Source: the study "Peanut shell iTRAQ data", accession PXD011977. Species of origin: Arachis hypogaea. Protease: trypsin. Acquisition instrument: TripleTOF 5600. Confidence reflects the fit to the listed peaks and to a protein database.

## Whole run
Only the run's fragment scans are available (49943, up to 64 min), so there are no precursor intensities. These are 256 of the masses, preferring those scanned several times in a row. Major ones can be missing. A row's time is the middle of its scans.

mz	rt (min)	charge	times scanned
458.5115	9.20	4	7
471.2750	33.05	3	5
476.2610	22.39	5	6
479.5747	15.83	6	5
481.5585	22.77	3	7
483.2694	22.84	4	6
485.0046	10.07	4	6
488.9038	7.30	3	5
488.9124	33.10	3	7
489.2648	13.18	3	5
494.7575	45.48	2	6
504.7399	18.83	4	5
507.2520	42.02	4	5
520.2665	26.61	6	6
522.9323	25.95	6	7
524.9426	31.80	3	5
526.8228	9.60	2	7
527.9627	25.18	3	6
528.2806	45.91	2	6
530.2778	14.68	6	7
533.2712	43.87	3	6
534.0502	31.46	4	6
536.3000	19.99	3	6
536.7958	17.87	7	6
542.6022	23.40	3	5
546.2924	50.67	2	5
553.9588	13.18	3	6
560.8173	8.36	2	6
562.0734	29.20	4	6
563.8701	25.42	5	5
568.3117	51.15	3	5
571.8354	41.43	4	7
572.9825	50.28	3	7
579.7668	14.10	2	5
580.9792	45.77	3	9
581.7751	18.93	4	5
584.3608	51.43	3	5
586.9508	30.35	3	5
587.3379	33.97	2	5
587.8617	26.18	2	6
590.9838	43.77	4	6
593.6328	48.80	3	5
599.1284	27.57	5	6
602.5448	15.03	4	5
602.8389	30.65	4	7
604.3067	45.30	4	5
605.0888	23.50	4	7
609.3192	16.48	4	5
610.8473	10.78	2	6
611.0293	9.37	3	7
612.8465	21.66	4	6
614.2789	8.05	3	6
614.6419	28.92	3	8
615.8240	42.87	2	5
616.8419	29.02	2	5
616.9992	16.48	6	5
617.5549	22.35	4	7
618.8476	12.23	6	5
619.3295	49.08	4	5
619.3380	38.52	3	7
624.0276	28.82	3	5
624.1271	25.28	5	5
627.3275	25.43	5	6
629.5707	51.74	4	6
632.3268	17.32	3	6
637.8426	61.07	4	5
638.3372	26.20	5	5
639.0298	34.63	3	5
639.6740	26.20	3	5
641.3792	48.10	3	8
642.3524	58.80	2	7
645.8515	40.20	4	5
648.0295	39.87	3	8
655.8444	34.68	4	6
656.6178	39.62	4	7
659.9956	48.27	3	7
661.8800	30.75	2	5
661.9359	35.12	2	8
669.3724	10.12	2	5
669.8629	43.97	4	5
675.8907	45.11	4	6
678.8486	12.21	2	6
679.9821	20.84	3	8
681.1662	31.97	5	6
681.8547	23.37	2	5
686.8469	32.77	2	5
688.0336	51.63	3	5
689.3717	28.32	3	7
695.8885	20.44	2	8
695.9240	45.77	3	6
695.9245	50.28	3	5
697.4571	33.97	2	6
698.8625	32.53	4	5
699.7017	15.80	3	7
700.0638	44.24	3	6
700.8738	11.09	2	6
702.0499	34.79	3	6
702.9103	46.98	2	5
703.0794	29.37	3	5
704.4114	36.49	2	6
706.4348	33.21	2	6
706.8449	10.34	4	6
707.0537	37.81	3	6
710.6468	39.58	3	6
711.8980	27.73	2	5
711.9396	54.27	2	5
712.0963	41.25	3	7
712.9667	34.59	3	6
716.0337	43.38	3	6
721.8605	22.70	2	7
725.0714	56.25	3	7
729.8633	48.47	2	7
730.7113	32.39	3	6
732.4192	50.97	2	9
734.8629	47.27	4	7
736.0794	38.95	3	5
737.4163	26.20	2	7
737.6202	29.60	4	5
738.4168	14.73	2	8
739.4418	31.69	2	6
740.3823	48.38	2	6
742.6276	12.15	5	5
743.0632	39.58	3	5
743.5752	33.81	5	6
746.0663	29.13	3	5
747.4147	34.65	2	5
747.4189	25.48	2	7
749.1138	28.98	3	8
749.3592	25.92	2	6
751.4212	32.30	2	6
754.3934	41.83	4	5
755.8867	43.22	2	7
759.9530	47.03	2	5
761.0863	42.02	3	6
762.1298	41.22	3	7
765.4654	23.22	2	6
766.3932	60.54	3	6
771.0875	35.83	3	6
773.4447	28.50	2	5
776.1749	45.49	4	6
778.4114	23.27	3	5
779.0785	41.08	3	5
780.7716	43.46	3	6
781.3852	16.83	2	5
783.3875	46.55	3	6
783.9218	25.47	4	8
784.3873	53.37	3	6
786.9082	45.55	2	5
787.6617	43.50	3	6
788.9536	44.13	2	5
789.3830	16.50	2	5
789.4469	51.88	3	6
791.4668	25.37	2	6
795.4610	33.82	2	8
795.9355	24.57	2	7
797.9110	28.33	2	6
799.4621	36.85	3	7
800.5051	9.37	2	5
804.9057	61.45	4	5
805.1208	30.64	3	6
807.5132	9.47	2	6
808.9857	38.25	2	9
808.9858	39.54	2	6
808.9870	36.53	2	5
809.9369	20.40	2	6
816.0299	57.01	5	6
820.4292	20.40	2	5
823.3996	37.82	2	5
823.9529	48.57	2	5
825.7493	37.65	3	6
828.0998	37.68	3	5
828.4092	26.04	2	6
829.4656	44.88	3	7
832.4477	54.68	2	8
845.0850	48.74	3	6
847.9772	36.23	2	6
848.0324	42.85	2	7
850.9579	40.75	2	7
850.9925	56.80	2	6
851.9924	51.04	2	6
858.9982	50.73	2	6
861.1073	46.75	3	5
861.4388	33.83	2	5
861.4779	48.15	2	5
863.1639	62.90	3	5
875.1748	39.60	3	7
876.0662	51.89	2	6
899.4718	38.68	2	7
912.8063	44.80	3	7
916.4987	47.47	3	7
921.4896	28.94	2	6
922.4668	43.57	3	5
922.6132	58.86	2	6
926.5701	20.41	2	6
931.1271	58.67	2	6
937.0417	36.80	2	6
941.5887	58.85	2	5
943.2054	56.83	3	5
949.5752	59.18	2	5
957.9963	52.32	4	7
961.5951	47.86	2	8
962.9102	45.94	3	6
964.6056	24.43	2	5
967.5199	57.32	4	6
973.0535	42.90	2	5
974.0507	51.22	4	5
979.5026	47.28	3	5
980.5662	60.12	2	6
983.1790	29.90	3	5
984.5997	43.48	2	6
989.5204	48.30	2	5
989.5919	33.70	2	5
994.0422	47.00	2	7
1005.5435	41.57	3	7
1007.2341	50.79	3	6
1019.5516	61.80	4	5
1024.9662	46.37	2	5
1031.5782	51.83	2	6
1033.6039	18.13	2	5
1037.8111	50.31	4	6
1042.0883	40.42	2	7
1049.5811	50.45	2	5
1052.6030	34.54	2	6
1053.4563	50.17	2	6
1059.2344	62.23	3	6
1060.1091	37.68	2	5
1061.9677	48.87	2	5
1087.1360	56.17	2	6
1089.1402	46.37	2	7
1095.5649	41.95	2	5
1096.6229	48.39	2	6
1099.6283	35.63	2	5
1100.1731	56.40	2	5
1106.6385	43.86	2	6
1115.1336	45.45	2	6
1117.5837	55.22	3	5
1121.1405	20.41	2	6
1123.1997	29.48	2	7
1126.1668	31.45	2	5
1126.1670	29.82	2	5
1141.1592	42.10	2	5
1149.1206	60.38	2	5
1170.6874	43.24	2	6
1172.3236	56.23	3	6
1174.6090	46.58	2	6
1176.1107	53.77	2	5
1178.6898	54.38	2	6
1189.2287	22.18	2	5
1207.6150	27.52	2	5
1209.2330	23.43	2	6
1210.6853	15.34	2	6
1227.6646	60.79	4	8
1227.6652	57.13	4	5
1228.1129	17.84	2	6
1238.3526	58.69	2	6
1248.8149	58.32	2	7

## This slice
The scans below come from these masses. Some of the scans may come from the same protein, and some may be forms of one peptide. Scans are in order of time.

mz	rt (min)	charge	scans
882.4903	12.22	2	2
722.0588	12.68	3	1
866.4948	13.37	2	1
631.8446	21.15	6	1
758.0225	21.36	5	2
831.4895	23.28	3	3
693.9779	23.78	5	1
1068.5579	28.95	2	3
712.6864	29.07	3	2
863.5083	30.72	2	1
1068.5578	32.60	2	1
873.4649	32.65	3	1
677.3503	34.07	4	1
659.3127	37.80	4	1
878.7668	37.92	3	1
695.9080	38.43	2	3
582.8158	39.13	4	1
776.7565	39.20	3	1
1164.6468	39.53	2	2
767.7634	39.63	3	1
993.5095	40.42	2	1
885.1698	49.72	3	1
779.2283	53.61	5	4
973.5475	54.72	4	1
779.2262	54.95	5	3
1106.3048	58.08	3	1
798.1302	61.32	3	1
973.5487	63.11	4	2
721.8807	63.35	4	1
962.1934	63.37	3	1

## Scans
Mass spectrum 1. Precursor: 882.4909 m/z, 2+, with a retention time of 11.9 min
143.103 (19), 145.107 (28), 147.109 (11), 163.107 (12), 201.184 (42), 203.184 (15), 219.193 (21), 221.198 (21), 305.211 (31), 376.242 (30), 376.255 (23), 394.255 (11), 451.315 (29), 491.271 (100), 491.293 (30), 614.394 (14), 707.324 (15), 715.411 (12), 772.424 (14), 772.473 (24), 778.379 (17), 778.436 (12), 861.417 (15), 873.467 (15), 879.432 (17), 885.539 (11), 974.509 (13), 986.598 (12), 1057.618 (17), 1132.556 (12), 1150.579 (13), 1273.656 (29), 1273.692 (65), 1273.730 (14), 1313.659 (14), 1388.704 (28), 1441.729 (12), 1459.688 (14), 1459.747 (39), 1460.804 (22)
Matched peaks: 305.211 = intact tag; 376.255 = b1; 451.315 = y1; 491.271 = b2; 778.379 = b5; 861.417 = b6-H2O; 873.467 = prec-H2O++; 879.432 = b6; 885.539 = y5; 974.509 = b7-H2O; 986.598 = y6; 1057.618 = y7; 1150.579 = b9; 1273.692 = y9; 1313.659 = b10; 1388.704 = y10
Peptide candidates: {"[iTRAQ8plex]-AN[Deamidated]SEATLGTYK[iTRAQ8plex]": 0.99}
Protein: Fructose-bisphosphate aldolase (Ahy_A07g032979, T2B9M0)

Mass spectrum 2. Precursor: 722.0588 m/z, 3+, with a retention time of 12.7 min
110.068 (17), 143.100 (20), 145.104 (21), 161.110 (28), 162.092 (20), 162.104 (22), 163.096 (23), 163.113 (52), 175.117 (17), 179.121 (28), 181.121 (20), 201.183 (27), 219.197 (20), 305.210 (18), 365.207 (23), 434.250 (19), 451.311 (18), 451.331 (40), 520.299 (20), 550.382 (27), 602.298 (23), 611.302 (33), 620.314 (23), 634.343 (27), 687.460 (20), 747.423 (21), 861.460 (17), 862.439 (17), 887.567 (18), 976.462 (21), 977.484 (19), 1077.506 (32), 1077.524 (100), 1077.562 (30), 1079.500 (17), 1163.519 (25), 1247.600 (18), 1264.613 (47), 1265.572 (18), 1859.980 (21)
Matched peaks: 110.068 = H immonium; 305.210 = intact tag; 451.311 = y1; 520.299 = b3; 550.382 = y2; 634.343 = b4; 747.423 = b5; 887.567 = y5
Peptide candidates: {"[iTRAQ8plex]-GSANLGEGASESLHVK[iTRAQ8plex]": 0.90}
Protein: Fructose-bisphosphate aldolase (Ahy_A07g032979, T2B9M0)

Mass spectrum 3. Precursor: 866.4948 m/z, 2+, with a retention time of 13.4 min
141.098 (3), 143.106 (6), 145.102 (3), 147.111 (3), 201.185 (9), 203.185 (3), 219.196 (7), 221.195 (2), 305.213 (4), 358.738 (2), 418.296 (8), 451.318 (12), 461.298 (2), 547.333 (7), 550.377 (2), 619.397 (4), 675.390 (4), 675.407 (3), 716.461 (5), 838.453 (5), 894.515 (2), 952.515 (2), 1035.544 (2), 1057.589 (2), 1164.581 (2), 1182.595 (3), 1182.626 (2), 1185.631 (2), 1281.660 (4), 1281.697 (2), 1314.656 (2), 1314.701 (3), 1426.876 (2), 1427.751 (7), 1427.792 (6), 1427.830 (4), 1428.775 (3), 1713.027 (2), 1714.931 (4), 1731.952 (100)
Matched peaks: 305.213 = intact tag; 418.296 = b1; 451.318 = y1; 547.333 = b2; 550.377 = y2; 675.390 = b3; 838.453 = b4; 894.515 = y5; 952.515 = b5; 1035.544 = b6-H2O; 1057.589 = y6; 1164.581 = b7-H2O; 1182.595 = b7; 1185.631 = y7; 1281.660 = b8; 1314.701 = y8
Peptide candidates: {"[iTRAQ8plex]-IEQYNTEVK[iTRAQ8plex]": 0.99}
Protein: ATP synthase subunit alpha, chloroplastic (atpA, A0A191UJ70)

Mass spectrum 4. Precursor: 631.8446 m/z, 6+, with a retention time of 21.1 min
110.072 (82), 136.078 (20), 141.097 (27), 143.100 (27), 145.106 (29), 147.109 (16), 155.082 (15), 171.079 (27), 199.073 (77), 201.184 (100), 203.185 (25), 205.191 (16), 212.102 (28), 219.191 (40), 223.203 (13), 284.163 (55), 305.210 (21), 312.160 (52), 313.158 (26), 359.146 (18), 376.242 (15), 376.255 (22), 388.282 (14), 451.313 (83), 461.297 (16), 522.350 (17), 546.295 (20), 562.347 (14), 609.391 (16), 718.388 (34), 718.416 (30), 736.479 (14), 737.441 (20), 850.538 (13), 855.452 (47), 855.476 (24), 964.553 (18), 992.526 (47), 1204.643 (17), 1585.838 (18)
Matched peaks: 110.072 = H immonium; 305.210 = intact tag; 376.255 = b1; 451.313 = y1; 522.350 = y2; 546.295 = b7++; 609.391 = y3; 718.416 = b4; 855.452 = b5; 992.526 = b6
Peptide candidates: {"[iTRAQ8plex]-ALNDHHVLLEGTLLK[iTRAQ8plex]PNM[Oxidation]VTPGSDSAK[iTRAQ8plex]": 0.85, "anything else": 0.15}
Protein: Fructose-bisphosphate aldolase (Ahy_A07g032979, T2B9M0)

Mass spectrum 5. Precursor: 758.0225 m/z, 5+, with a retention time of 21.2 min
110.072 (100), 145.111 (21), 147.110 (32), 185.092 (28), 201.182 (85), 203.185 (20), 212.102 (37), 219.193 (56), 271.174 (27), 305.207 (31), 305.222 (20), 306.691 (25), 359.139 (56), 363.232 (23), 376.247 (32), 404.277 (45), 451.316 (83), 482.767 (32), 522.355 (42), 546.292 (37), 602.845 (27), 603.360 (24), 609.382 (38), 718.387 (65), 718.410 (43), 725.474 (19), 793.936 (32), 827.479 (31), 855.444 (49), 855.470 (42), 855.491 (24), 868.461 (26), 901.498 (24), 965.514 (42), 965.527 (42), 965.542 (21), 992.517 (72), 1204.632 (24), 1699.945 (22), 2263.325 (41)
The same neutral mass as scan 4, at another charge and at about the same time. Recurring here: scan 4's b1, b4, b5, b6, b7++, y1, y2 and y3.
Matched peaks: 110.072 = H immonium; 212.102 = PN internal; 359.139 = PNM[Oxidation] internal; 376.247 = b1; 451.316 = y1; 522.355 = y2; 546.292 = b7++; 602.845 = b8++; 609.382 = y3; 718.410 = b4; 793.936 = b12-H2O++; 855.470 = b5; 868.461 = y6; 965.514 = y7; 992.517 = b6; 1699.945 = b13-H2O; 2263.325 = b15
Peptide candidates: {"[iTRAQ8plex]-ALNDHHVLLEGTLLK[iTRAQ8plex]PNM[Oxidation]VTPGSDSAK[iTRAQ8plex]": 0.90}
Protein: Fructose-bisphosphate aldolase (Ahy_A07g032979, T2B9M0)

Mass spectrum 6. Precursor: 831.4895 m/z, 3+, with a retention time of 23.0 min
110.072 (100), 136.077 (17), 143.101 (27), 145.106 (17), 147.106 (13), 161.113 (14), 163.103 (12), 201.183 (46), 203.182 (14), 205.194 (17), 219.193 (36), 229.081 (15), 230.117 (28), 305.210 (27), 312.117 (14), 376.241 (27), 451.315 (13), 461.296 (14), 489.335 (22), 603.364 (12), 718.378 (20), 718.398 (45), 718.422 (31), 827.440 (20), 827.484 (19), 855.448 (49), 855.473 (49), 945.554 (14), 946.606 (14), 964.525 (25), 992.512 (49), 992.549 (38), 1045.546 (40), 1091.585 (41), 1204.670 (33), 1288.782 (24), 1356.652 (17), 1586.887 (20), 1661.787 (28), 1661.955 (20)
Against scan 5, this peptide measures about 1293.63 Da lighter. Shared peaks include that scan's b4, b5 and b6.
Matched peaks: 110.072 = H immonium; 230.117 = y2; 489.335 = b2; 718.398 = b4; 855.473 = b5; 945.554 = y14++; 964.525 = a6; 992.512 = b6; 1091.585 = b7; 1204.670 = b8; 1288.782 = y9; 1586.887 = b12-H2O
Peptide candidates: {"[iTRAQ8plex]-ALNDHHVLLEGTLLK[iTRAQ8plex]PN": 0.99}
Protein: Fructose-bisphosphate aldolase (Ahy_A07g032979, T2B9M0)

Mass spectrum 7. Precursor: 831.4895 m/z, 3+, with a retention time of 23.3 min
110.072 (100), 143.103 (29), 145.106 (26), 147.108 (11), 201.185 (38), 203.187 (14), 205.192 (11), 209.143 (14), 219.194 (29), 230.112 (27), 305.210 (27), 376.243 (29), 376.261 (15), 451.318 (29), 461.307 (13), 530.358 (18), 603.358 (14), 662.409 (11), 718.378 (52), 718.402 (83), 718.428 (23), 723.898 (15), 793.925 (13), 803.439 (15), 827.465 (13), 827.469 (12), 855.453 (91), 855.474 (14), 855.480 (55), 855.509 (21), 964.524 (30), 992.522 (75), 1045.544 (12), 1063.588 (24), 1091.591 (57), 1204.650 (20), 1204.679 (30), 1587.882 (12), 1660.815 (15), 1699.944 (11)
The same precursor as scan 6 and at about the same time. Shared peaks include scan 6's b4, b5, b6, b7, b8 and y2.
Matched peaks: 110.072 = H immonium; 230.112 = y2; 305.210 = intact tag; 376.243 = b1; 530.358 = K[iTRAQ8plex]P internal; 662.409 = y3; 718.402 = b4; 723.898 = b10++; 793.925 = b12-H2O++; 827.465 = a5; 855.453 = b5; 964.524 = a6; 992.522 = b6; 1063.588 = a7; 1091.591 = b7; 1204.679 = b8; 1699.944 = b13-H2O
Peptide candidates: {"[iTRAQ8plex]-ALNDHHVLLEGTLLK[iTRAQ8plex]PN": 0.99}
Protein: Fructose-bisphosphate aldolase (Ahy_A07g032979, T2B9M0)

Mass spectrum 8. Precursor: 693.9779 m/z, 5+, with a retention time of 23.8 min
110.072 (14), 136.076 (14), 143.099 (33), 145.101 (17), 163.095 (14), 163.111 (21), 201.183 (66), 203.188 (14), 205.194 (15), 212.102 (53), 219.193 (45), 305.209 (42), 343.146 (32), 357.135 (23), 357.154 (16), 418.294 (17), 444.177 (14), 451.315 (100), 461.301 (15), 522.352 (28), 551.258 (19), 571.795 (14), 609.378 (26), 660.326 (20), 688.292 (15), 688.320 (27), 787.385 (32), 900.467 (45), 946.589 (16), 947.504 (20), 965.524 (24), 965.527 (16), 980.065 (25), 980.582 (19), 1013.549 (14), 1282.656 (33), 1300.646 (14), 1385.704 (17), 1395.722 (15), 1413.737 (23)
Compared with scan 4, the neutral mass is about 320.17 Da lighter. The peaks in common include that scan's y1, y2 and y3.
Matched peaks: 110.072 = H immonium; 212.102 = PN internal; 305.209 = intact tag; 451.315 = y1; 522.352 = y2; 551.258 = b5; 571.795 = b10++; 609.378 = y3; 688.320 = b6; 787.385 = b7; 900.467 = b8; 947.504 = y7-H2O; 965.524 = y7; 980.065 = b15++; 1013.549 = b9; 1282.656 = b12-H2O; 1300.646 = b12; 1395.722 = b13-H2O; 1413.737 = b13
Peptide candidates: {"ALNDHHVLLEGTLLK[iTRAQ8plex]PNMVTPGSDSAK[iTRAQ8plex]": 0.99}
Protein: Fructose-bisphosphate aldolase (Ahy_A07g032979, T2B9M0)

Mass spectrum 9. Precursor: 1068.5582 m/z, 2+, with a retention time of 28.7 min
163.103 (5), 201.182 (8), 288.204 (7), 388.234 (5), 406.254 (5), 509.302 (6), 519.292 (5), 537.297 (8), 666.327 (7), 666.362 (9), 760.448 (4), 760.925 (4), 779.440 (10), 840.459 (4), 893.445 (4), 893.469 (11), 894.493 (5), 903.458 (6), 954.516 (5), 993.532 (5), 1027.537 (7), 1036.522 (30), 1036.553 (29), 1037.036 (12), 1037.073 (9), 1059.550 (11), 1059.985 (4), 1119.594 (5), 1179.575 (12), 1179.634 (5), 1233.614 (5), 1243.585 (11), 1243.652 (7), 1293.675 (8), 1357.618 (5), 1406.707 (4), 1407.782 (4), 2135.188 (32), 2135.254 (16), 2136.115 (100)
Matched peaks: 288.204 = y2; 406.254 = b1; 509.302 = a2; 519.292 = b2-H2O; 537.297 = b2; 779.440 = b4; 893.469 = b5; 903.458 = y7; 1059.550 = prec-H2O++; 1233.614 = b8; 1243.585 = y10; 1357.618 = y11
Peptide candidates: {"[iTRAQ8plex]-TMEINPENPIM[Oxidation]EELR": 0.90}
Protein: Histidine kinase/HSP90-like ATPase domain-containing protein (Ahy_A07g031110, A0A445C2X2)

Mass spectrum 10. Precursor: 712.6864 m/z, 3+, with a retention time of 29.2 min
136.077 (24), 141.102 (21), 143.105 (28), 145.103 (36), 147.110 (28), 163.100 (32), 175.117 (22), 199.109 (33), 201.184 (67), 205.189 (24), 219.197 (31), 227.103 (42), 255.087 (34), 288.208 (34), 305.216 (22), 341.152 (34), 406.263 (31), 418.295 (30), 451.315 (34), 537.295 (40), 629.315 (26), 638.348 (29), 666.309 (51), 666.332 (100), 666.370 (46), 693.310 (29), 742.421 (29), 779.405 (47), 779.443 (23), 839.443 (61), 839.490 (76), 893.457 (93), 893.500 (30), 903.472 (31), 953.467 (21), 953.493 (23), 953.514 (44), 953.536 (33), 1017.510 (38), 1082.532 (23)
The same neutral mass as scan 9, in a different charge state. Recurring here: scan 9's b1, b2, b4, b5, y2 and y7.
Matched peaks: 175.117 = y1; 288.208 = y2; 406.263 = b1; 537.295 = b2; 638.348 = a3; 666.332 = b3; 693.310 = y5; 779.443 = b4; 893.457 = b5; 903.472 = y7; 1017.510 = y8
Peptide candidates: {"[iTRAQ8plex]-TMEINPENPIM[Oxidation]EELR": 0.99}
Protein: Histidine kinase/HSP90-like ATPase domain-containing protein (Ahy_A07g031110, A0A445C2X2)

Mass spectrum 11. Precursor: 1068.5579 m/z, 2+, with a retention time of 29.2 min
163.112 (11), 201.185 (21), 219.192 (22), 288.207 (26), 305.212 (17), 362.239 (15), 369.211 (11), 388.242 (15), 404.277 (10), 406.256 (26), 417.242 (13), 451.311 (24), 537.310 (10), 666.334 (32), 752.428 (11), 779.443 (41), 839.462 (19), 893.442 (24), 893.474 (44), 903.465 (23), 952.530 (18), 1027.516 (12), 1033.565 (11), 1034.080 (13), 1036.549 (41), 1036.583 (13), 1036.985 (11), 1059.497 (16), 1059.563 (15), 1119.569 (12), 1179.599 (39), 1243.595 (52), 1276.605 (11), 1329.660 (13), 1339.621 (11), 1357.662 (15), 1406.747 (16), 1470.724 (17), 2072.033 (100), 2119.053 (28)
Same precursor as scan 9. Recurring here: that scan's b1, b2, b5, y2, y7 and y10.
Matched peaks: 288.207 = y2; 305.212 = intact tag; 406.256 = b1; 417.242 = y3; 537.310 = b2; 666.334 = b3; 839.462 = y7-CH4SO; 893.474 = b5; 903.465 = y7; 1119.569 = b7; 1179.599 = y10-CH4SO; 1243.595 = y10; 1339.621 = y11-H2O; 1357.662 = y11; 1470.724 = y12
Peptide candidates: {"[iTRAQ8plex]-TMEINPENPIM[Oxidation]EELR": 0.99}
Protein: Histidine kinase/HSP90-like ATPase domain-containing protein (Ahy_A07g031110, A0A445C2X2)

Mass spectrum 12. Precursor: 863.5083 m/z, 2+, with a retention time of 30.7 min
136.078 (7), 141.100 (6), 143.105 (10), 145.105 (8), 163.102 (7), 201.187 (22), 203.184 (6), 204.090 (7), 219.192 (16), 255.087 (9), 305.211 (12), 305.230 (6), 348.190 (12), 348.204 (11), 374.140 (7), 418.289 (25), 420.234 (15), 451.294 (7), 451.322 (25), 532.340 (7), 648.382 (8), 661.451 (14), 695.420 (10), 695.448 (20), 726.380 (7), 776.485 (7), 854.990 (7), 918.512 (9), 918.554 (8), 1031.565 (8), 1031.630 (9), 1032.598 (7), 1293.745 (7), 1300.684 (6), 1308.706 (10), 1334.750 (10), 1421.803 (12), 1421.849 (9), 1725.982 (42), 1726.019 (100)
Matched peaks: 305.211 = intact tag; 418.289 = b1; 451.322 = y1; 648.382 = b3; 695.448 = y3; 854.990 = prec-NH3++; 918.512 = b6; 1726.019 = prec
Peptide candidates: {"[iTRAQ8plex]-ITEGVNLPFK[iTRAQ8plex]": 0.98}
Protein: MHD domain-containing protein (Ahy_A01g003191, A0A445ESM4)

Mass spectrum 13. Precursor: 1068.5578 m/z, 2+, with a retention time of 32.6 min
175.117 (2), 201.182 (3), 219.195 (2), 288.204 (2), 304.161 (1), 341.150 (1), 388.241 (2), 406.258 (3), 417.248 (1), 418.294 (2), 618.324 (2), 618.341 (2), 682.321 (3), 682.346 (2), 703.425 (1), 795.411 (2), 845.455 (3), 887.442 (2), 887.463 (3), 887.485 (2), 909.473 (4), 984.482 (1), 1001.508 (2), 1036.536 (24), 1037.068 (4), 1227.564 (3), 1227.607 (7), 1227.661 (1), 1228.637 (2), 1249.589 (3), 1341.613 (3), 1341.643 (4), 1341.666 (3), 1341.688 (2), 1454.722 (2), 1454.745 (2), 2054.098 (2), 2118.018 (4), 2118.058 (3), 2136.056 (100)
The same precursor as scan 11, but 3 min later. A modification may sit on another residue here, which would move the fragments between the two sites. The peaks in common include that scan's b1, y2 and y3.
Matched peaks: 175.117 = y1; 288.204 = y2; 406.258 = b1; 417.248 = y3; 618.341 = b3-CH4SO; 682.346 = b3; 795.411 = b4; 887.463 = y7; 909.473 = b5; 984.482 = y8-NH3; 1001.508 = y8; 1036.536 = prec-CH4SO++; 1227.607 = y10; 1249.589 = b8; 1341.643 = y11; 1454.722 = y12; 2136.056 = prec
Peptide candidates: {"[iTRAQ8plex]-TM[Oxidation]EINPENPIMEELR": 0.99}
Protein: Histidine kinase/HSP90-like ATPase domain-containing protein (Ahy_A07g031110, A0A445C2X2)

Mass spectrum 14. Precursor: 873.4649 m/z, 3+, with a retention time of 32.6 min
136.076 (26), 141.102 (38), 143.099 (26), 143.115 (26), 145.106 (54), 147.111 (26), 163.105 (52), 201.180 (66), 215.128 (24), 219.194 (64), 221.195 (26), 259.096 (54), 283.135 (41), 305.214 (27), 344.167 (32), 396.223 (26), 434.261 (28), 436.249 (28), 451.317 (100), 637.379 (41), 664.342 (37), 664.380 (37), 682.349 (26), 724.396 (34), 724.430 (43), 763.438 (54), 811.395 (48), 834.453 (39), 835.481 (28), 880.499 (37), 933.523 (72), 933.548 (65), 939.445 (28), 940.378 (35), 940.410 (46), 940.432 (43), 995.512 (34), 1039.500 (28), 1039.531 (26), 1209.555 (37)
Matched peaks: 305.214 = intact tag; 434.261 = b1; 451.317 = y1; 637.379 = y3; 664.342 = b3-H2O; 682.349 = b3; 724.430 = y4; 811.395 = b4; 880.499 = y6; 940.432 = b5; 995.512 = y7; 1039.500 = b6; 1209.555 = b8-H2O
Peptide candidates: {"[iTRAQ8plex]-EM[Oxidation]TEEVTSILVADGVSGEK[iTRAQ8plex]": 0.99}
Protein: FAD-binding FR-type domain-containing protein (Ahy_A09g042124, A0A445BET8)

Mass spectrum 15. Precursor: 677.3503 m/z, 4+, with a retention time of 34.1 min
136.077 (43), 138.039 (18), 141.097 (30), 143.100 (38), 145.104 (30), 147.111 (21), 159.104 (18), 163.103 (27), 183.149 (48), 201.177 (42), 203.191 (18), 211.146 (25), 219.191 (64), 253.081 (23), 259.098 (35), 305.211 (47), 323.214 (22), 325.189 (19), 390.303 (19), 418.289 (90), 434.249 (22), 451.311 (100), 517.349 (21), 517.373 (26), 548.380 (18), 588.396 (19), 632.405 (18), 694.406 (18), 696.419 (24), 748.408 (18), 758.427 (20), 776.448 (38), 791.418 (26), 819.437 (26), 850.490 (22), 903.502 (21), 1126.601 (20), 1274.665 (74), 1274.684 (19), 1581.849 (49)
Matched peaks: 305.211 = intact tag; 390.303 = a1; 418.289 = b1; 451.311 = y1; 517.373 = b2; 748.408 = y3; 758.427 = b5-H2O; 776.448 = b5; 791.418 = y11++; 819.437 = y4; 1274.665 = y8; 1581.849 = y11
Peptide candidates: {"[iTRAQ8plex]-IVDGSFSDPPIPLNMAC[Carbamidomethyl]HK[iTRAQ8plex]": 0.90}
Protein: GDSL esterase/lipase (Ahy_A06g028942, A0A445CS62)

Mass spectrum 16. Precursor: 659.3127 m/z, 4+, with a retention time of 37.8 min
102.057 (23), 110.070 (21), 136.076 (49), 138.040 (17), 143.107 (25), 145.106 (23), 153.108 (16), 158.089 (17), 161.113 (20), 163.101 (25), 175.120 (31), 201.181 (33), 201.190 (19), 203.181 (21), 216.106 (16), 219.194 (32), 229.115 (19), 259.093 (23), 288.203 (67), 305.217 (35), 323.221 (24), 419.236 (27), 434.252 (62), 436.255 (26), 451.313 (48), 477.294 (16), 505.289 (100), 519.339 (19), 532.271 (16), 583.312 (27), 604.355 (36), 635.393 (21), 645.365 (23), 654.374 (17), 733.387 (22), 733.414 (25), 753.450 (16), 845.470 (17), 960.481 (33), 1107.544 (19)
Matched peaks: 136.076 = Y immonium; 175.120 = y1; 288.203 = y2; 434.252 = b1; 477.294 = a2; 505.289 = b2; 532.271 = y4; 604.355 = b3; 645.365 = y5; 733.414 = b4; 845.470 = y7
Peptide candidates: {"[iTRAQ8plex]-EAVEEGGSSYSQFNSLIEDLR": 0.90}
Protein: Glycosyltransferase (Ahy_B02g057758, A0A445ACV5)

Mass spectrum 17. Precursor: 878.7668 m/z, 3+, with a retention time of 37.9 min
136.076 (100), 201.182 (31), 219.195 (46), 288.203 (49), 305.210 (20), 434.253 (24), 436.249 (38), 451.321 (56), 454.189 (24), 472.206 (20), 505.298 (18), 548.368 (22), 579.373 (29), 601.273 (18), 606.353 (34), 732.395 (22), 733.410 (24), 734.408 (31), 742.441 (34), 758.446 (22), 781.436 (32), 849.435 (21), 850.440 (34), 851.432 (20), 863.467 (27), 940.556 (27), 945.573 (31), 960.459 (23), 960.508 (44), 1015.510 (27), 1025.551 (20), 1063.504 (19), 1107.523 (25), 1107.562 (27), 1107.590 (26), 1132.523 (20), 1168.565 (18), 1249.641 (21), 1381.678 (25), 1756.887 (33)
The same neutral mass as scan 16, in a different charge state and at about the same time. The peaks in common include that scan's b1, b2, b4 and y2.
Matched peaks: 136.076 = Y immonium; 288.203 = y2; 434.253 = b1; 505.298 = b2; 733.410 = b4; 758.446 = y6; 1063.504 = b8; 1132.523 = b9-H2O
Peptide candidates: {"[iTRAQ8plex]-EAVEEGGSSYSQFNSLIEDLR": 0.90}
Protein: Glycosyltransferase (Ahy_B02g057758, A0A445ACV5)

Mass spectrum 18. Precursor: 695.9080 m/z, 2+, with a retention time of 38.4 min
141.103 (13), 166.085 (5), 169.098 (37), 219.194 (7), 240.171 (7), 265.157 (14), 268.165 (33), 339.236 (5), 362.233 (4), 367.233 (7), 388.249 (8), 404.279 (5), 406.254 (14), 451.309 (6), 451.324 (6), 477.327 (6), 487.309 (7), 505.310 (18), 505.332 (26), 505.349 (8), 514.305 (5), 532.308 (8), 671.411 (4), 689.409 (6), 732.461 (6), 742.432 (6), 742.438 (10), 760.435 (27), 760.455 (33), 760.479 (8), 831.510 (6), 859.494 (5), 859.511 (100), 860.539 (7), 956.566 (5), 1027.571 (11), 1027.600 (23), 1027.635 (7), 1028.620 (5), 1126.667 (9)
Matched peaks: 166.085 = y1; 268.165 = AVP internal; 367.233 = VPAV internal; 406.254 = b1; 477.327 = a2; 487.309 = b2-H2O; 505.332 = b2; 532.308 = y5; 689.409 = b4; 742.438 = b5-H2O; 760.435 = b5; 859.511 = b6; 956.566 = b7; 1027.600 = b8; 1126.667 = b9
Peptide candidates: {"[iTRAQ8plex]-TVPSAVPAVVF": 0.99}
Protein: Fructose-bisphosphate aldolase (Ahy_A07g032979, T2B9M0)

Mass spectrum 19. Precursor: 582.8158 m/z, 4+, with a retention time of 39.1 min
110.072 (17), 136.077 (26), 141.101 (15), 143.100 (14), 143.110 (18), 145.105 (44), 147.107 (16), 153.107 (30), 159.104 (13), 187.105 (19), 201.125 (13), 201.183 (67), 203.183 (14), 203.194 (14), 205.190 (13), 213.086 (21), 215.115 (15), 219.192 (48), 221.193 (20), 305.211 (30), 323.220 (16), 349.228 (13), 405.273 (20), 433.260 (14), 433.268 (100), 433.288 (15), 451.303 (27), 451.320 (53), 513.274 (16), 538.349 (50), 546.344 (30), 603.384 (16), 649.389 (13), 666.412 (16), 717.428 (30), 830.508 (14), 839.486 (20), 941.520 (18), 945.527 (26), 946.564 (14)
Matched peaks: 305.211 = intact tag; 405.273 = a1; 433.268 = b1; 451.320 = y1; 538.349 = y2; 546.344 = b2; 603.384 = b3; 649.389 = y3-NH3; 666.412 = y3; 717.428 = b4; 830.508 = b5; 941.520 = y5; 945.527 = b6
Peptide candidates: {"[iTRAQ8plex]-QIGNLDVETIFQQSK[iTRAQ8plex]": 0.99}
Protein: a variant or close relative of 2-carboxy-D-arabinitol-1-phosphatase (Ahy_A03g016999, A0A445E4X6)

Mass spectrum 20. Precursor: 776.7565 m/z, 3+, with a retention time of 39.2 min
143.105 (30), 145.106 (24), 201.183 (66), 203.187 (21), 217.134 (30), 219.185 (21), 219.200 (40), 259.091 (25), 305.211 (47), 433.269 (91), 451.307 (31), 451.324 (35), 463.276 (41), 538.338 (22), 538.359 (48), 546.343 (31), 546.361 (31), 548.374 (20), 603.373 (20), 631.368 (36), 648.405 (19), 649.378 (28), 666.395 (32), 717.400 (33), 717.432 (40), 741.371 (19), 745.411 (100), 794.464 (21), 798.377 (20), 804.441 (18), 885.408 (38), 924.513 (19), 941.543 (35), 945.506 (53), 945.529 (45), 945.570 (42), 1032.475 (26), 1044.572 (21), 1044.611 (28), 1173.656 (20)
The same neutral mass as scan 19, in a different charge state and at about the same time. Shared peaks include that scan's b1, b3, b4, b6, y1 and y2.
Matched peaks: 433.269 = b1; 451.324 = y1; 538.359 = y2; 546.361 = b2; 603.373 = b3; 648.405 = y3-H2O; 649.378 = y3-NH3; 717.432 = b4; 794.464 = y4; 924.513 = y5-NH3; 941.543 = y5; 945.529 = b6; 1044.611 = b7; 1173.656 = b8
Peptide candidates: {"[iTRAQ8plex]-QIGNLDVETIFQQSK[iTRAQ8plex]": 0.99}
Protein: a variant or close relative of 2-carboxy-D-arabinitol-1-phosphatase (Ahy_A03g016999, A0A445E4X6)

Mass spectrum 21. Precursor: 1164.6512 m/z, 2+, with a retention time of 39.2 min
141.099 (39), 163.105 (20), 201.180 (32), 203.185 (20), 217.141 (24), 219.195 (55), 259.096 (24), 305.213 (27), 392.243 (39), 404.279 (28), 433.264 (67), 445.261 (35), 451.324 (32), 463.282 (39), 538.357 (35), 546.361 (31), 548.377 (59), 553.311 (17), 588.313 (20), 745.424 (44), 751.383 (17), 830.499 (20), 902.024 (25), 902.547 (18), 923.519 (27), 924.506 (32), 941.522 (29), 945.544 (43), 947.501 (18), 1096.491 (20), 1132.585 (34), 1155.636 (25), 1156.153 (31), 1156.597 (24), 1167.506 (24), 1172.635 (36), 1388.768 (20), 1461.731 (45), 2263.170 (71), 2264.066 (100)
Same neutral mass as scan 20, in a different charge state and at about the same time. The peaks in common include scan 20's b2, b6, y1 and y2.
Matched peaks: 305.213 = intact tag; 451.324 = y1; 538.357 = y2; 546.361 = b2; 830.499 = b5; 923.519 = y5-H2O; 924.506 = y5-NH3; 945.544 = b6; 1155.636 = b8-H2O; 1156.153 = prec-NH3++
Peptide candidates: {"[iTRAQ8plex]-QIGNLDVETIFQQSK[iTRAQ8plex]": 0.99}
Protein: a variant or close relative of 2-carboxy-D-arabinitol-1-phosphatase (Ahy_A03g016999, A0A445E4X6)

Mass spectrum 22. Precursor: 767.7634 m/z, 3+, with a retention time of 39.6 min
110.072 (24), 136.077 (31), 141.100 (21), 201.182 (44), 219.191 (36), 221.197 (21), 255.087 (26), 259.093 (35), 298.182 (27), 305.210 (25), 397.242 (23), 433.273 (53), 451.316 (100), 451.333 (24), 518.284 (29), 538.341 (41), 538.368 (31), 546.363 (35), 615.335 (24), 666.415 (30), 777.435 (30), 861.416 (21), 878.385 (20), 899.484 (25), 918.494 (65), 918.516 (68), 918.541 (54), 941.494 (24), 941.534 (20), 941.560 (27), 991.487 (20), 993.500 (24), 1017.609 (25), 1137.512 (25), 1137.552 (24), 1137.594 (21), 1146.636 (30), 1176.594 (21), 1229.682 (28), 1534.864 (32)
Matched peaks: 433.273 = b1; 451.316 = y1; 538.341 = y2; 546.363 = b2; 666.415 = y3; 777.435 = y4-NH3; 918.516 = b6; 941.534 = y5; 1146.636 = b8; 1229.682 = b9-H2O
Peptide candidates: {"[iTRAQ8plex]-QIGSLDVETIFQQSK[iTRAQ8plex]": 0.99}
Protein: 2-carboxy-D-arabinitol-1-phosphatase (Ahy_A03g016999, A0A445E4X6)

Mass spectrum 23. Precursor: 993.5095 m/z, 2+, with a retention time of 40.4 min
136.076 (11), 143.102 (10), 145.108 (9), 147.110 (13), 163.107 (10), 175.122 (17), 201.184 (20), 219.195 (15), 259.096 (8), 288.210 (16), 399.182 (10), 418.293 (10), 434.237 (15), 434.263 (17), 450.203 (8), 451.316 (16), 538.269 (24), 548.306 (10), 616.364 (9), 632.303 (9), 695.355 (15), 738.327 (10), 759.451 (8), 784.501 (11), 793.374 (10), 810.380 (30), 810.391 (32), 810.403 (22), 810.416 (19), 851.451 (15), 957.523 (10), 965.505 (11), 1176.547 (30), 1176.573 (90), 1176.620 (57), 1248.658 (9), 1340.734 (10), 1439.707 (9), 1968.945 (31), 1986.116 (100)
Matched peaks: 136.076 = Y immonium; 175.122 = y1; 434.263 = b1; 450.203 = y3-NH3; 538.269 = y4; 548.306 = b2; 793.374 = b4-NH3; 810.391 = b4; 851.451 = y7; 1176.620 = y10; 1248.658 = b8
Peptide candidates: {"[iTRAQ8plex]-ENFDPVEIAEAYER": 0.99}
Protein: indole-3-glycerol-phosphate synthase (Ahy_A07g031739, A0A445C4X7)

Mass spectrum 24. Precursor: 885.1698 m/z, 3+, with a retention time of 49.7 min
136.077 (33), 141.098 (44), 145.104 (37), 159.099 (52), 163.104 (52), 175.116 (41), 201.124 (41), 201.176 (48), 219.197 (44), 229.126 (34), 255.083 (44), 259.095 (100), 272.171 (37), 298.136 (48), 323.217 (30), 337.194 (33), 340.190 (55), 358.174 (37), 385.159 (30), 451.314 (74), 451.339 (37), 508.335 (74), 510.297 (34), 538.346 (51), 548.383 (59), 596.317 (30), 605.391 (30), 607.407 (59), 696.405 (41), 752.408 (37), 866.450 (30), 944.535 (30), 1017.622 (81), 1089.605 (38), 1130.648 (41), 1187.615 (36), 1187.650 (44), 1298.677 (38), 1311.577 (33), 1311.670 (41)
Matched peaks: 451.314 = y1; 508.335 = y2; 607.407 = y3; 752.408 = b7; 1017.622 = y7
Peptide candidates: {"TLTAVHEAMLEDIVLPAEIVGK[iTRAQ8plex]": 0.60, "anything else": 0.40}
Protein: 40S ribosomal protein S7 (Ahy_B03g065849, A0A445A2S0), if the peptide is right

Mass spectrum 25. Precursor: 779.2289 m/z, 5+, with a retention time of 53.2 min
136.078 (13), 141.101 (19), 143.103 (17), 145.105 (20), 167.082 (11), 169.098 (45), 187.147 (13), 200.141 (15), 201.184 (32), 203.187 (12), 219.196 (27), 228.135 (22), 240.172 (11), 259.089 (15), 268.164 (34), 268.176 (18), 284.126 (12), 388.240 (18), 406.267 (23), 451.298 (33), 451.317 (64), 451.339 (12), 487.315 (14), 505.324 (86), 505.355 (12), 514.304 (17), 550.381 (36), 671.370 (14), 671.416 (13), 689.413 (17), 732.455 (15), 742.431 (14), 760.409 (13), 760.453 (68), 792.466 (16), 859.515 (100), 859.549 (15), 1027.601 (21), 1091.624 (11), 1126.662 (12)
Matched peaks: 141.101 = PA-CO internal; 169.098 = PA internal; 228.135 = LN internal; 259.089 = EE internal; 268.164 = AVP internal; 388.240 = y4-NH3++; 406.267 = b1; 451.317 = y1; 487.315 = b2-H2O; 505.324 = b2; 550.381 = y2; 671.416 = b4-H2O; 689.413 = b4; 732.455 = a5; 742.431 = b5-H2O; 760.453 = b5; 859.515 = b6; 1027.601 = b8; 1091.624 = y7; 1126.662 = b9
Peptide candidates: {"[iTRAQ8plex]-TVPSAVPAVVFLSGGQSEEEATLNLN[Deamidated]AINQVK[iTRAQ8plex]": 0.35, "[iTRAQ8plex]-TVPSAVPAVVFLSGGQSEEEATLNLNAIN[Deamidated]QVK[iTRAQ8plex]": 0.30, "[iTRAQ8plex]-TVPSAVPAVVFLSGGQSEEEATLNLNAINQ[Deamidated]VK[iTRAQ8plex]": 0.15, "anything else": 0.20}
The fragments leave the site open.
Protein: Fructose-bisphosphate aldolase (Ahy_A07g032979, T2B9M0), if the peptide is right

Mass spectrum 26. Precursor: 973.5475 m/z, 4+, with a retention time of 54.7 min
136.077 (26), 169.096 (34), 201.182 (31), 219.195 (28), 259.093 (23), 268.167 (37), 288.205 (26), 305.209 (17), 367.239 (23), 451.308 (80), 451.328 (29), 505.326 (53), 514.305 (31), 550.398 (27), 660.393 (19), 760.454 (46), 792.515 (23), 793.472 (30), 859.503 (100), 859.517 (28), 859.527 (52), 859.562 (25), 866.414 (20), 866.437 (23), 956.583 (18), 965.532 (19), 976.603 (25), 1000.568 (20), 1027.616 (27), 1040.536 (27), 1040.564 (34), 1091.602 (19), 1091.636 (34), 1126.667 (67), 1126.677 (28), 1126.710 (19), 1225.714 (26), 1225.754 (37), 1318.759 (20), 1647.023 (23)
Relative to scan 18, the neutral mass is about 2500.36 Da heavier. The peaks in common include scan 18's b2, b6, b7, b8 and b9.
Matched peaks: 268.167 = AVP internal; 367.239 = VPAV internal; 505.326 = b2; 514.305 = PAVVF internal; 550.398 = y2; 760.454 = b5; 793.472 = y12-NH3++; 859.517 = b6; 956.583 = b7; 976.603 = y6; 1027.616 = b8; 1126.677 = b9; 1225.754 = b10
Peptide candidates: {"[iTRAQ8plex]-TVPSAVPAVVFLSGGQSEEEATLNLNAINQVK[iTRAQ8plex]": 0.90}
Protein: Fructose-bisphosphate aldolase (Ahy_A07g032979, T2B9M0)

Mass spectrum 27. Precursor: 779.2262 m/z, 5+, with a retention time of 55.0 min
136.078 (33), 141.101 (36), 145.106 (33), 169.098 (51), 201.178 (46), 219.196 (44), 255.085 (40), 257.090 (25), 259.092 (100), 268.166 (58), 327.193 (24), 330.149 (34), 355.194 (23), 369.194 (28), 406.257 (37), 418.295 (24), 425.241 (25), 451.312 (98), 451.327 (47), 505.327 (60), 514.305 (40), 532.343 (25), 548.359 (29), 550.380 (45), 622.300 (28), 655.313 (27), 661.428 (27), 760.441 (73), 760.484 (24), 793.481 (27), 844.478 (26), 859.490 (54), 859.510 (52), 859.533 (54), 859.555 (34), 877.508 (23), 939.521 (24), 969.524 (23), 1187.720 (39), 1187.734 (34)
Matched peaks: 355.194 = VPSA internal; 406.257 = b1; 451.312 = y1; 505.327 = b2; 550.380 = y2; 760.441 = b5; 859.510 = b6
Peptide candidates: {"[iTRAQ8plex]-TVPSAVPAVVFLSGGQSEEEATLNLNAINQVK[iTRAQ8plex] picked at isotope +1": 0.20, "[iTRAQ8plex]-TVPSAVPAVVFLSGGQSEEEATLN[Deamidated]LNAINQVK[iTRAQ8plex]": 0.10, "[iTRAQ8plex]-TVPSAVPAVVFLSGGQSEEEATLNLNAIN[Deamidated]QVK[iTRAQ8plex]": 0.10, "[iTRAQ8plex]-TVPSAVPAVVFLSGGQSEEEATLNLN[Deamidated]AINQVK[iTRAQ8plex]": 0.05, "anything else": 0.55}
Protein: Fructose-bisphosphate aldolase (Ahy_A07g032979, T2B9M0), if the peptide is right

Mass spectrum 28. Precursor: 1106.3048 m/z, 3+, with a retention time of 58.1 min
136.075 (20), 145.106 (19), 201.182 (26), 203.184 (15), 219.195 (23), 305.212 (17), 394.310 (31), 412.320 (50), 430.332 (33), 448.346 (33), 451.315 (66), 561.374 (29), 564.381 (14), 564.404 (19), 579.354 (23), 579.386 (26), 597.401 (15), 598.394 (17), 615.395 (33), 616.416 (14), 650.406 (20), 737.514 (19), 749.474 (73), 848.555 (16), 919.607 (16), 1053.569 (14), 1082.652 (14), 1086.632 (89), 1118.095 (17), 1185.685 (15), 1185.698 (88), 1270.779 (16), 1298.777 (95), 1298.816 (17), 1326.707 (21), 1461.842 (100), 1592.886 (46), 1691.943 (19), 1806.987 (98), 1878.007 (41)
Matched peaks: 136.075 = Y immonium; 305.212 = intact tag; 451.315 = y1; 564.404 = y2; 737.514 = b1; 749.474 = y4; 848.555 = y5; 1053.569 = b13++; 1082.652 = y7; 1086.632 = b4; 1118.095 = b14++; 1185.698 = b5; 1298.777 = b6; 1326.707 = y9; 1461.842 = b7; 1592.886 = b8; 1691.943 = b9; 1806.987 = b10; 1878.007 = b11
Peptide candidates: {"[iTRAQ8plex]-K[iTRAQ8plex]GYEVLYMVDAIDEYAVGQLK[iTRAQ8plex]": 0.99}
Protein: Histidine kinase/HSP90-like ATPase domain-containing protein (Ahy_A07g031110, A0A445C2X2)

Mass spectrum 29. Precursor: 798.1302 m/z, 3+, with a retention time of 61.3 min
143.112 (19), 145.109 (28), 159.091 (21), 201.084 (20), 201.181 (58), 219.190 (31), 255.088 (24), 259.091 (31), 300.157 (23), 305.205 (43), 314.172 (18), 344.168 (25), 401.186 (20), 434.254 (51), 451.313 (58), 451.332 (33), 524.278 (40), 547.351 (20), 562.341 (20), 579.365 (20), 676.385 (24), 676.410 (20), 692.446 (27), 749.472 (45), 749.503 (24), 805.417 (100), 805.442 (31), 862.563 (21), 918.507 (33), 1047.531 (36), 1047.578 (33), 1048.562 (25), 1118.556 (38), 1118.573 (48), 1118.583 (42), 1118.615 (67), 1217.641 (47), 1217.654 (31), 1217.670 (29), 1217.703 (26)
Matched peaks: 300.157 = EAV internal; 314.172 = LEA internal; 434.254 = b1; 451.313 = y1; 562.341 = y2-NH3; 579.365 = y8-H2O++; 676.385 = b3; 749.472 = y4; 805.417 = b4; 862.563 = y5; 918.507 = b5; 1047.531 = b6; 1118.583 = b7; 1217.654 = b8
Peptide candidates: {"[iTRAQ8plex]-ELEELEAVLAELGLQK[iTRAQ8plex]": 0.99}
Protein: Uncharacterized protein (Ahy_B03g065575, A0A445A220)

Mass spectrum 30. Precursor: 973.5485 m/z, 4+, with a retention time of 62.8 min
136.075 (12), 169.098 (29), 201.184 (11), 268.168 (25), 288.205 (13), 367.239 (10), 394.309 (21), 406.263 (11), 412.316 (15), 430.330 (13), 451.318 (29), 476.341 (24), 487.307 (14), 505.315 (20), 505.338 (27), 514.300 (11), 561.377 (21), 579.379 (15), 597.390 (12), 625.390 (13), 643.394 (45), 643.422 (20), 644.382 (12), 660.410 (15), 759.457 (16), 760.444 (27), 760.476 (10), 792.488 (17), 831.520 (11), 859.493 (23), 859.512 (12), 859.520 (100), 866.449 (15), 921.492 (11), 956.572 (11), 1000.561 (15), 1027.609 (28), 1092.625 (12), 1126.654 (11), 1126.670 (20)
Same precursor as scan 26, but 8 min later. Recurring here: that scan's b5, b6, b7, b8 and b9.
Matched peaks: 406.263 = b1; 451.318 = y1; 514.300 = PAVVF internal; 760.444 = b5; 792.488 = y4; 831.520 = a6; 859.520 = b6; 956.572 = b7; 1027.609 = b8; 1126.670 = b9
Peptide candidates: {"[iTRAQ8plex]-TVPSAVPAVVFLSGGQSEEEATLNLNAINQVK[iTRAQ8plex]": 0.90}
Protein: Fructose-bisphosphate aldolase (Ahy_A07g032979, T2B9M0)

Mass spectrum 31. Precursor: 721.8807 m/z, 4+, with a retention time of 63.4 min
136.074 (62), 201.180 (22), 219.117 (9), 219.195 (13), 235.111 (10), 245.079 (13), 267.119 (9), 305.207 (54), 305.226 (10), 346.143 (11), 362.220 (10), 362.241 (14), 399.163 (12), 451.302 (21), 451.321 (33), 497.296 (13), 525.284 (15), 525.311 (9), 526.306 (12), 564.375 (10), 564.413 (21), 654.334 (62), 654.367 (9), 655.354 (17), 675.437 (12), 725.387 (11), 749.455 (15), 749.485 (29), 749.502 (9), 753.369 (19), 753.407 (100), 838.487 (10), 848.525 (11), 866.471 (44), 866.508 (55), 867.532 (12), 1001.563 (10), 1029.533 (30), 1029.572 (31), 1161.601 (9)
Compared with scan 28, the neutral mass is about 432.40 Da lighter. The peaks in common include that scan's y1, y2 and y4.
Matched peaks: 136.074 = Y immonium; 235.111 = YA internal; 245.079 = DE internal; 362.241 = b1; 451.321 = y1; 497.296 = a2; 525.311 = b2; 564.413 = y2; 654.334 = b3; 655.354 = y9-NH3++; 675.437 = y3-NH3; 749.485 = y4; 753.407 = b4; 866.508 = b5; 1029.572 = b6
Peptide candidates: {"[iTRAQ8plex]-GYEVLYMVDAIDEYAVGQLK[iTRAQ8plex]": 0.90}
Protein: Histidine kinase/HSP90-like ATPase domain-containing protein (Ahy_A07g031110, A0A445C2X2)

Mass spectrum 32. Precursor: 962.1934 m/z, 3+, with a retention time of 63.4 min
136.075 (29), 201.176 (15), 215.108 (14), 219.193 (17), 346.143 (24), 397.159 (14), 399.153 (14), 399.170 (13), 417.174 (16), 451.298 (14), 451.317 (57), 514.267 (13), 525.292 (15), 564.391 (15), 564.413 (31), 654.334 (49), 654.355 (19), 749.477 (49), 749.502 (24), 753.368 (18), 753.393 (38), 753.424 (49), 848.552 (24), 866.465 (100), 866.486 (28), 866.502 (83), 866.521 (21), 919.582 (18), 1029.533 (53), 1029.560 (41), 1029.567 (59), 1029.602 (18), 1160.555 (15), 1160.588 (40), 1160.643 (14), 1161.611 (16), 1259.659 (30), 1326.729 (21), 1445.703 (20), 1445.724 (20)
Same neutral mass as scan 31, at another charge and at about the same time. The peaks in common include scan 31's b3, b4, b6, y1 and y4.
Matched peaks: 136.075 = Y immonium; 346.143 = MVD internal; 417.174 = MVDA internal; 451.317 = y1; 525.292 = b2; 564.391 = y2; 654.334 = b3; 749.477 = y4; 753.393 = b4; 848.552 = y5; 866.486 = b5; 919.582 = y6; 1029.560 = b6; 1160.588 = b7; 1259.659 = b8; 1326.729 = y9; 1445.724 = b10
Peptide candidates: {"[iTRAQ8plex]-GYEVLYMVDAIDEYAVGQLK[iTRAQ8plex]": 0.99}
Protein: Histidine kinase/HSP90-like ATPase domain-containing protein (Ahy_A07g031110, A0A445C2X2)

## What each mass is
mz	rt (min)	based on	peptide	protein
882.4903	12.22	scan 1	[iTRAQ8plex]-AN[Deamidated]SEATLGTYK[iTRAQ8plex]	Fructose-bisphosphate aldolase (T2B9M0)
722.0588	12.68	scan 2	[iTRAQ8plex]-GSANLGEGASESLHVK[iTRAQ8plex]	Fructose-bisphosphate aldolase (T2B9M0)
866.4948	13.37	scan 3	[iTRAQ8plex]-IEQYNTEVK[iTRAQ8plex]	atpA
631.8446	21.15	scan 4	[iTRAQ8plex]-ALNDHHVLLEGTLLK[iTRAQ8plex]PNM[Oxidation]VTPGSDSAK[iTRAQ8plex]	Fructose-bisphosphate aldolase (T2B9M0)
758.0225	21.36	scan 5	[iTRAQ8plex]-ALNDHHVLLEGTLLK[iTRAQ8plex]PNM[Oxidation]VTPGSDSAK[iTRAQ8plex]	Fructose-bisphosphate aldolase (T2B9M0)
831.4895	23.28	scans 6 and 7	[iTRAQ8plex]-ALNDHHVLLEGTLLK[iTRAQ8plex]PN	Fructose-bisphosphate aldolase (T2B9M0)
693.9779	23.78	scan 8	ALNDHHVLLEGTLLK[iTRAQ8plex]PNMVTPGSDSAK[iTRAQ8plex]	Fructose-bisphosphate aldolase (T2B9M0)
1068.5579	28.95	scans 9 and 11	[iTRAQ8plex]-TMEINPENPIM[Oxidation]EELR	Histidine kinase/HSP90-like ATPase domain-containing protein (A0A445C2X2)
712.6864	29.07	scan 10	[iTRAQ8plex]-TMEINPENPIM[Oxidation]EELR	Histidine kinase/HSP90-like ATPase domain-containing protein (A0A445C2X2)
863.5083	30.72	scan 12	[iTRAQ8plex]-ITEGVNLPFK[iTRAQ8plex]	MHD domain-containing protein (A0A445ESM4)
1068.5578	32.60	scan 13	[iTRAQ8plex]-TM[Oxidation]EINPENPIMEELR	Histidine kinase/HSP90-like ATPase domain-containing protein (A0A445C2X2)
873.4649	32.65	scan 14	[iTRAQ8plex]-EM[Oxidation]TEEVTSILVADGVSGEK[iTRAQ8plex]	FAD-binding FR-type domain-containing protein (A0A445BET8)
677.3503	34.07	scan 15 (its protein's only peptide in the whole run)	[iTRAQ8plex]-IVDGSFSDPPIPLNMAC[Carbamidomethyl]HK[iTRAQ8plex]	GDSL esterase/lipase (A0A445CS62) (rests on one peptide)
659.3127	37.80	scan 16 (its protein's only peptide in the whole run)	[iTRAQ8plex]-EAVEEGGSSYSQFNSLIEDLR	Glycosyltransferase (A0A445ACV5) (rests on one peptide)
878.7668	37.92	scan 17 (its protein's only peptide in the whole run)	[iTRAQ8plex]-EAVEEGGSSYSQFNSLIEDLR	Glycosyltransferase (A0A445ACV5) (rests on one peptide)
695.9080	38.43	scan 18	[iTRAQ8plex]-TVPSAVPAVVF	Fructose-bisphosphate aldolase (T2B9M0)
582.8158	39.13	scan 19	[iTRAQ8plex]-QIGNLDVETIFQQSK[iTRAQ8plex]	a variant or close relative of 2-carboxy-D-arabinitol-1-phosphatase (A0A445E4X6)
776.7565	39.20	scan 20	[iTRAQ8plex]-QIGNLDVETIFQQSK[iTRAQ8plex]	a variant or close relative of 2-carboxy-D-arabinitol-1-phosphatase (A0A445E4X6)
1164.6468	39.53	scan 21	[iTRAQ8plex]-QIGNLDVETIFQQSK[iTRAQ8plex]	a variant or close relative of 2-carboxy-D-arabinitol-1-phosphatase (A0A445E4X6)
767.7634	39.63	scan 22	[iTRAQ8plex]-QIGSLDVETIFQQSK[iTRAQ8plex]	2-carboxy-D-arabinitol-1-phosphatase (A0A445E4X6)
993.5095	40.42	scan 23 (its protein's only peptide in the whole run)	[iTRAQ8plex]-ENFDPVEIAEAYER	indole-3-glycerol-phosphate synthase (A0A445C4X7) (rests on one peptide)
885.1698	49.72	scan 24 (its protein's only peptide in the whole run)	TLTAVHEAMLEDIVLPAEIVGK[iTRAQ8plex] (uncertain)	40S ribosomal protein S7 (A0A445A2S0), if the peptide is right (rests on one peptide)
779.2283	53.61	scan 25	[iTRAQ8plex]-TVPSAVPAVVFLSGGQSEEEATLNLN[Deamidated]AINQVK[iTRAQ8plex] (only a guess)	Fructose-bisphosphate aldolase (T2B9M0), if the peptide is right
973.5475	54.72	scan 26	[iTRAQ8plex]-TVPSAVPAVVFLSGGQSEEEATLNLNAINQVK[iTRAQ8plex]	Fructose-bisphosphate aldolase (T2B9M0)
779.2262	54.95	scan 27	[iTRAQ8plex]-TVPSAVPAVVFLSGGQSEEEATLNLNAINQVK[iTRAQ8plex] picked at isotope +1 (only a guess)	Fructose-bisphosphate aldolase (T2B9M0), if the peptide is right
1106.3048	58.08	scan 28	[iTRAQ8plex]-K[iTRAQ8plex]GYEVLYMVDAIDEYAVGQLK[iTRAQ8plex]	Histidine kinase/HSP90-like ATPase domain-containing protein (A0A445C2X2)
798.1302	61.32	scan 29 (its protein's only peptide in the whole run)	[iTRAQ8plex]-ELEELEAVLAELGLQK[iTRAQ8plex]	Uncharacterized protein (A0A445A220) (rests on one peptide)
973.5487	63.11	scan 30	[iTRAQ8plex]-TVPSAVPAVVFLSGGQSEEEATLNLNAINQVK[iTRAQ8plex]	Fructose-bisphosphate aldolase (T2B9M0)
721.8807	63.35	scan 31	[iTRAQ8plex]-GYEVLYMVDAIDEYAVGQLK[iTRAQ8plex]	Histidine kinase/HSP90-like ATPase domain-containing protein (A0A445C2X2)
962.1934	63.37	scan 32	[iTRAQ8plex]-GYEVLYMVDAIDEYAVGQLK[iTRAQ8plex]	Histidine kinase/HSP90-like ATPase domain-containing protein (A0A445C2X2)

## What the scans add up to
- Scans 1, 2, 4, 5, 6, 7, 8, 18, 26 and 30: 6 peptides of Fructose-bisphosphate aldolase (Ahy_A07g032979, T2B9M0). These scans cover residues 211-237, 254-285 and 328-354 of its 358 residues. Scans 25 and 27 may belong here too.
- Scans 9, 10, 11, 13, 28, 31 and 32: 3 peptides of Histidine kinase/HSP90-like ATPase domain-containing protein (Ahy_A07g031110, A0A445C2X2). These scans cover residues 485-505 and 604-618 of its 699 residues.
- Scans 19, 20, 21 and 22: 2 peptides of 2-carboxy-D-arabinitol-1-phosphatase (Ahy_A03g016999, A0A445E4X6) or of its close relatives.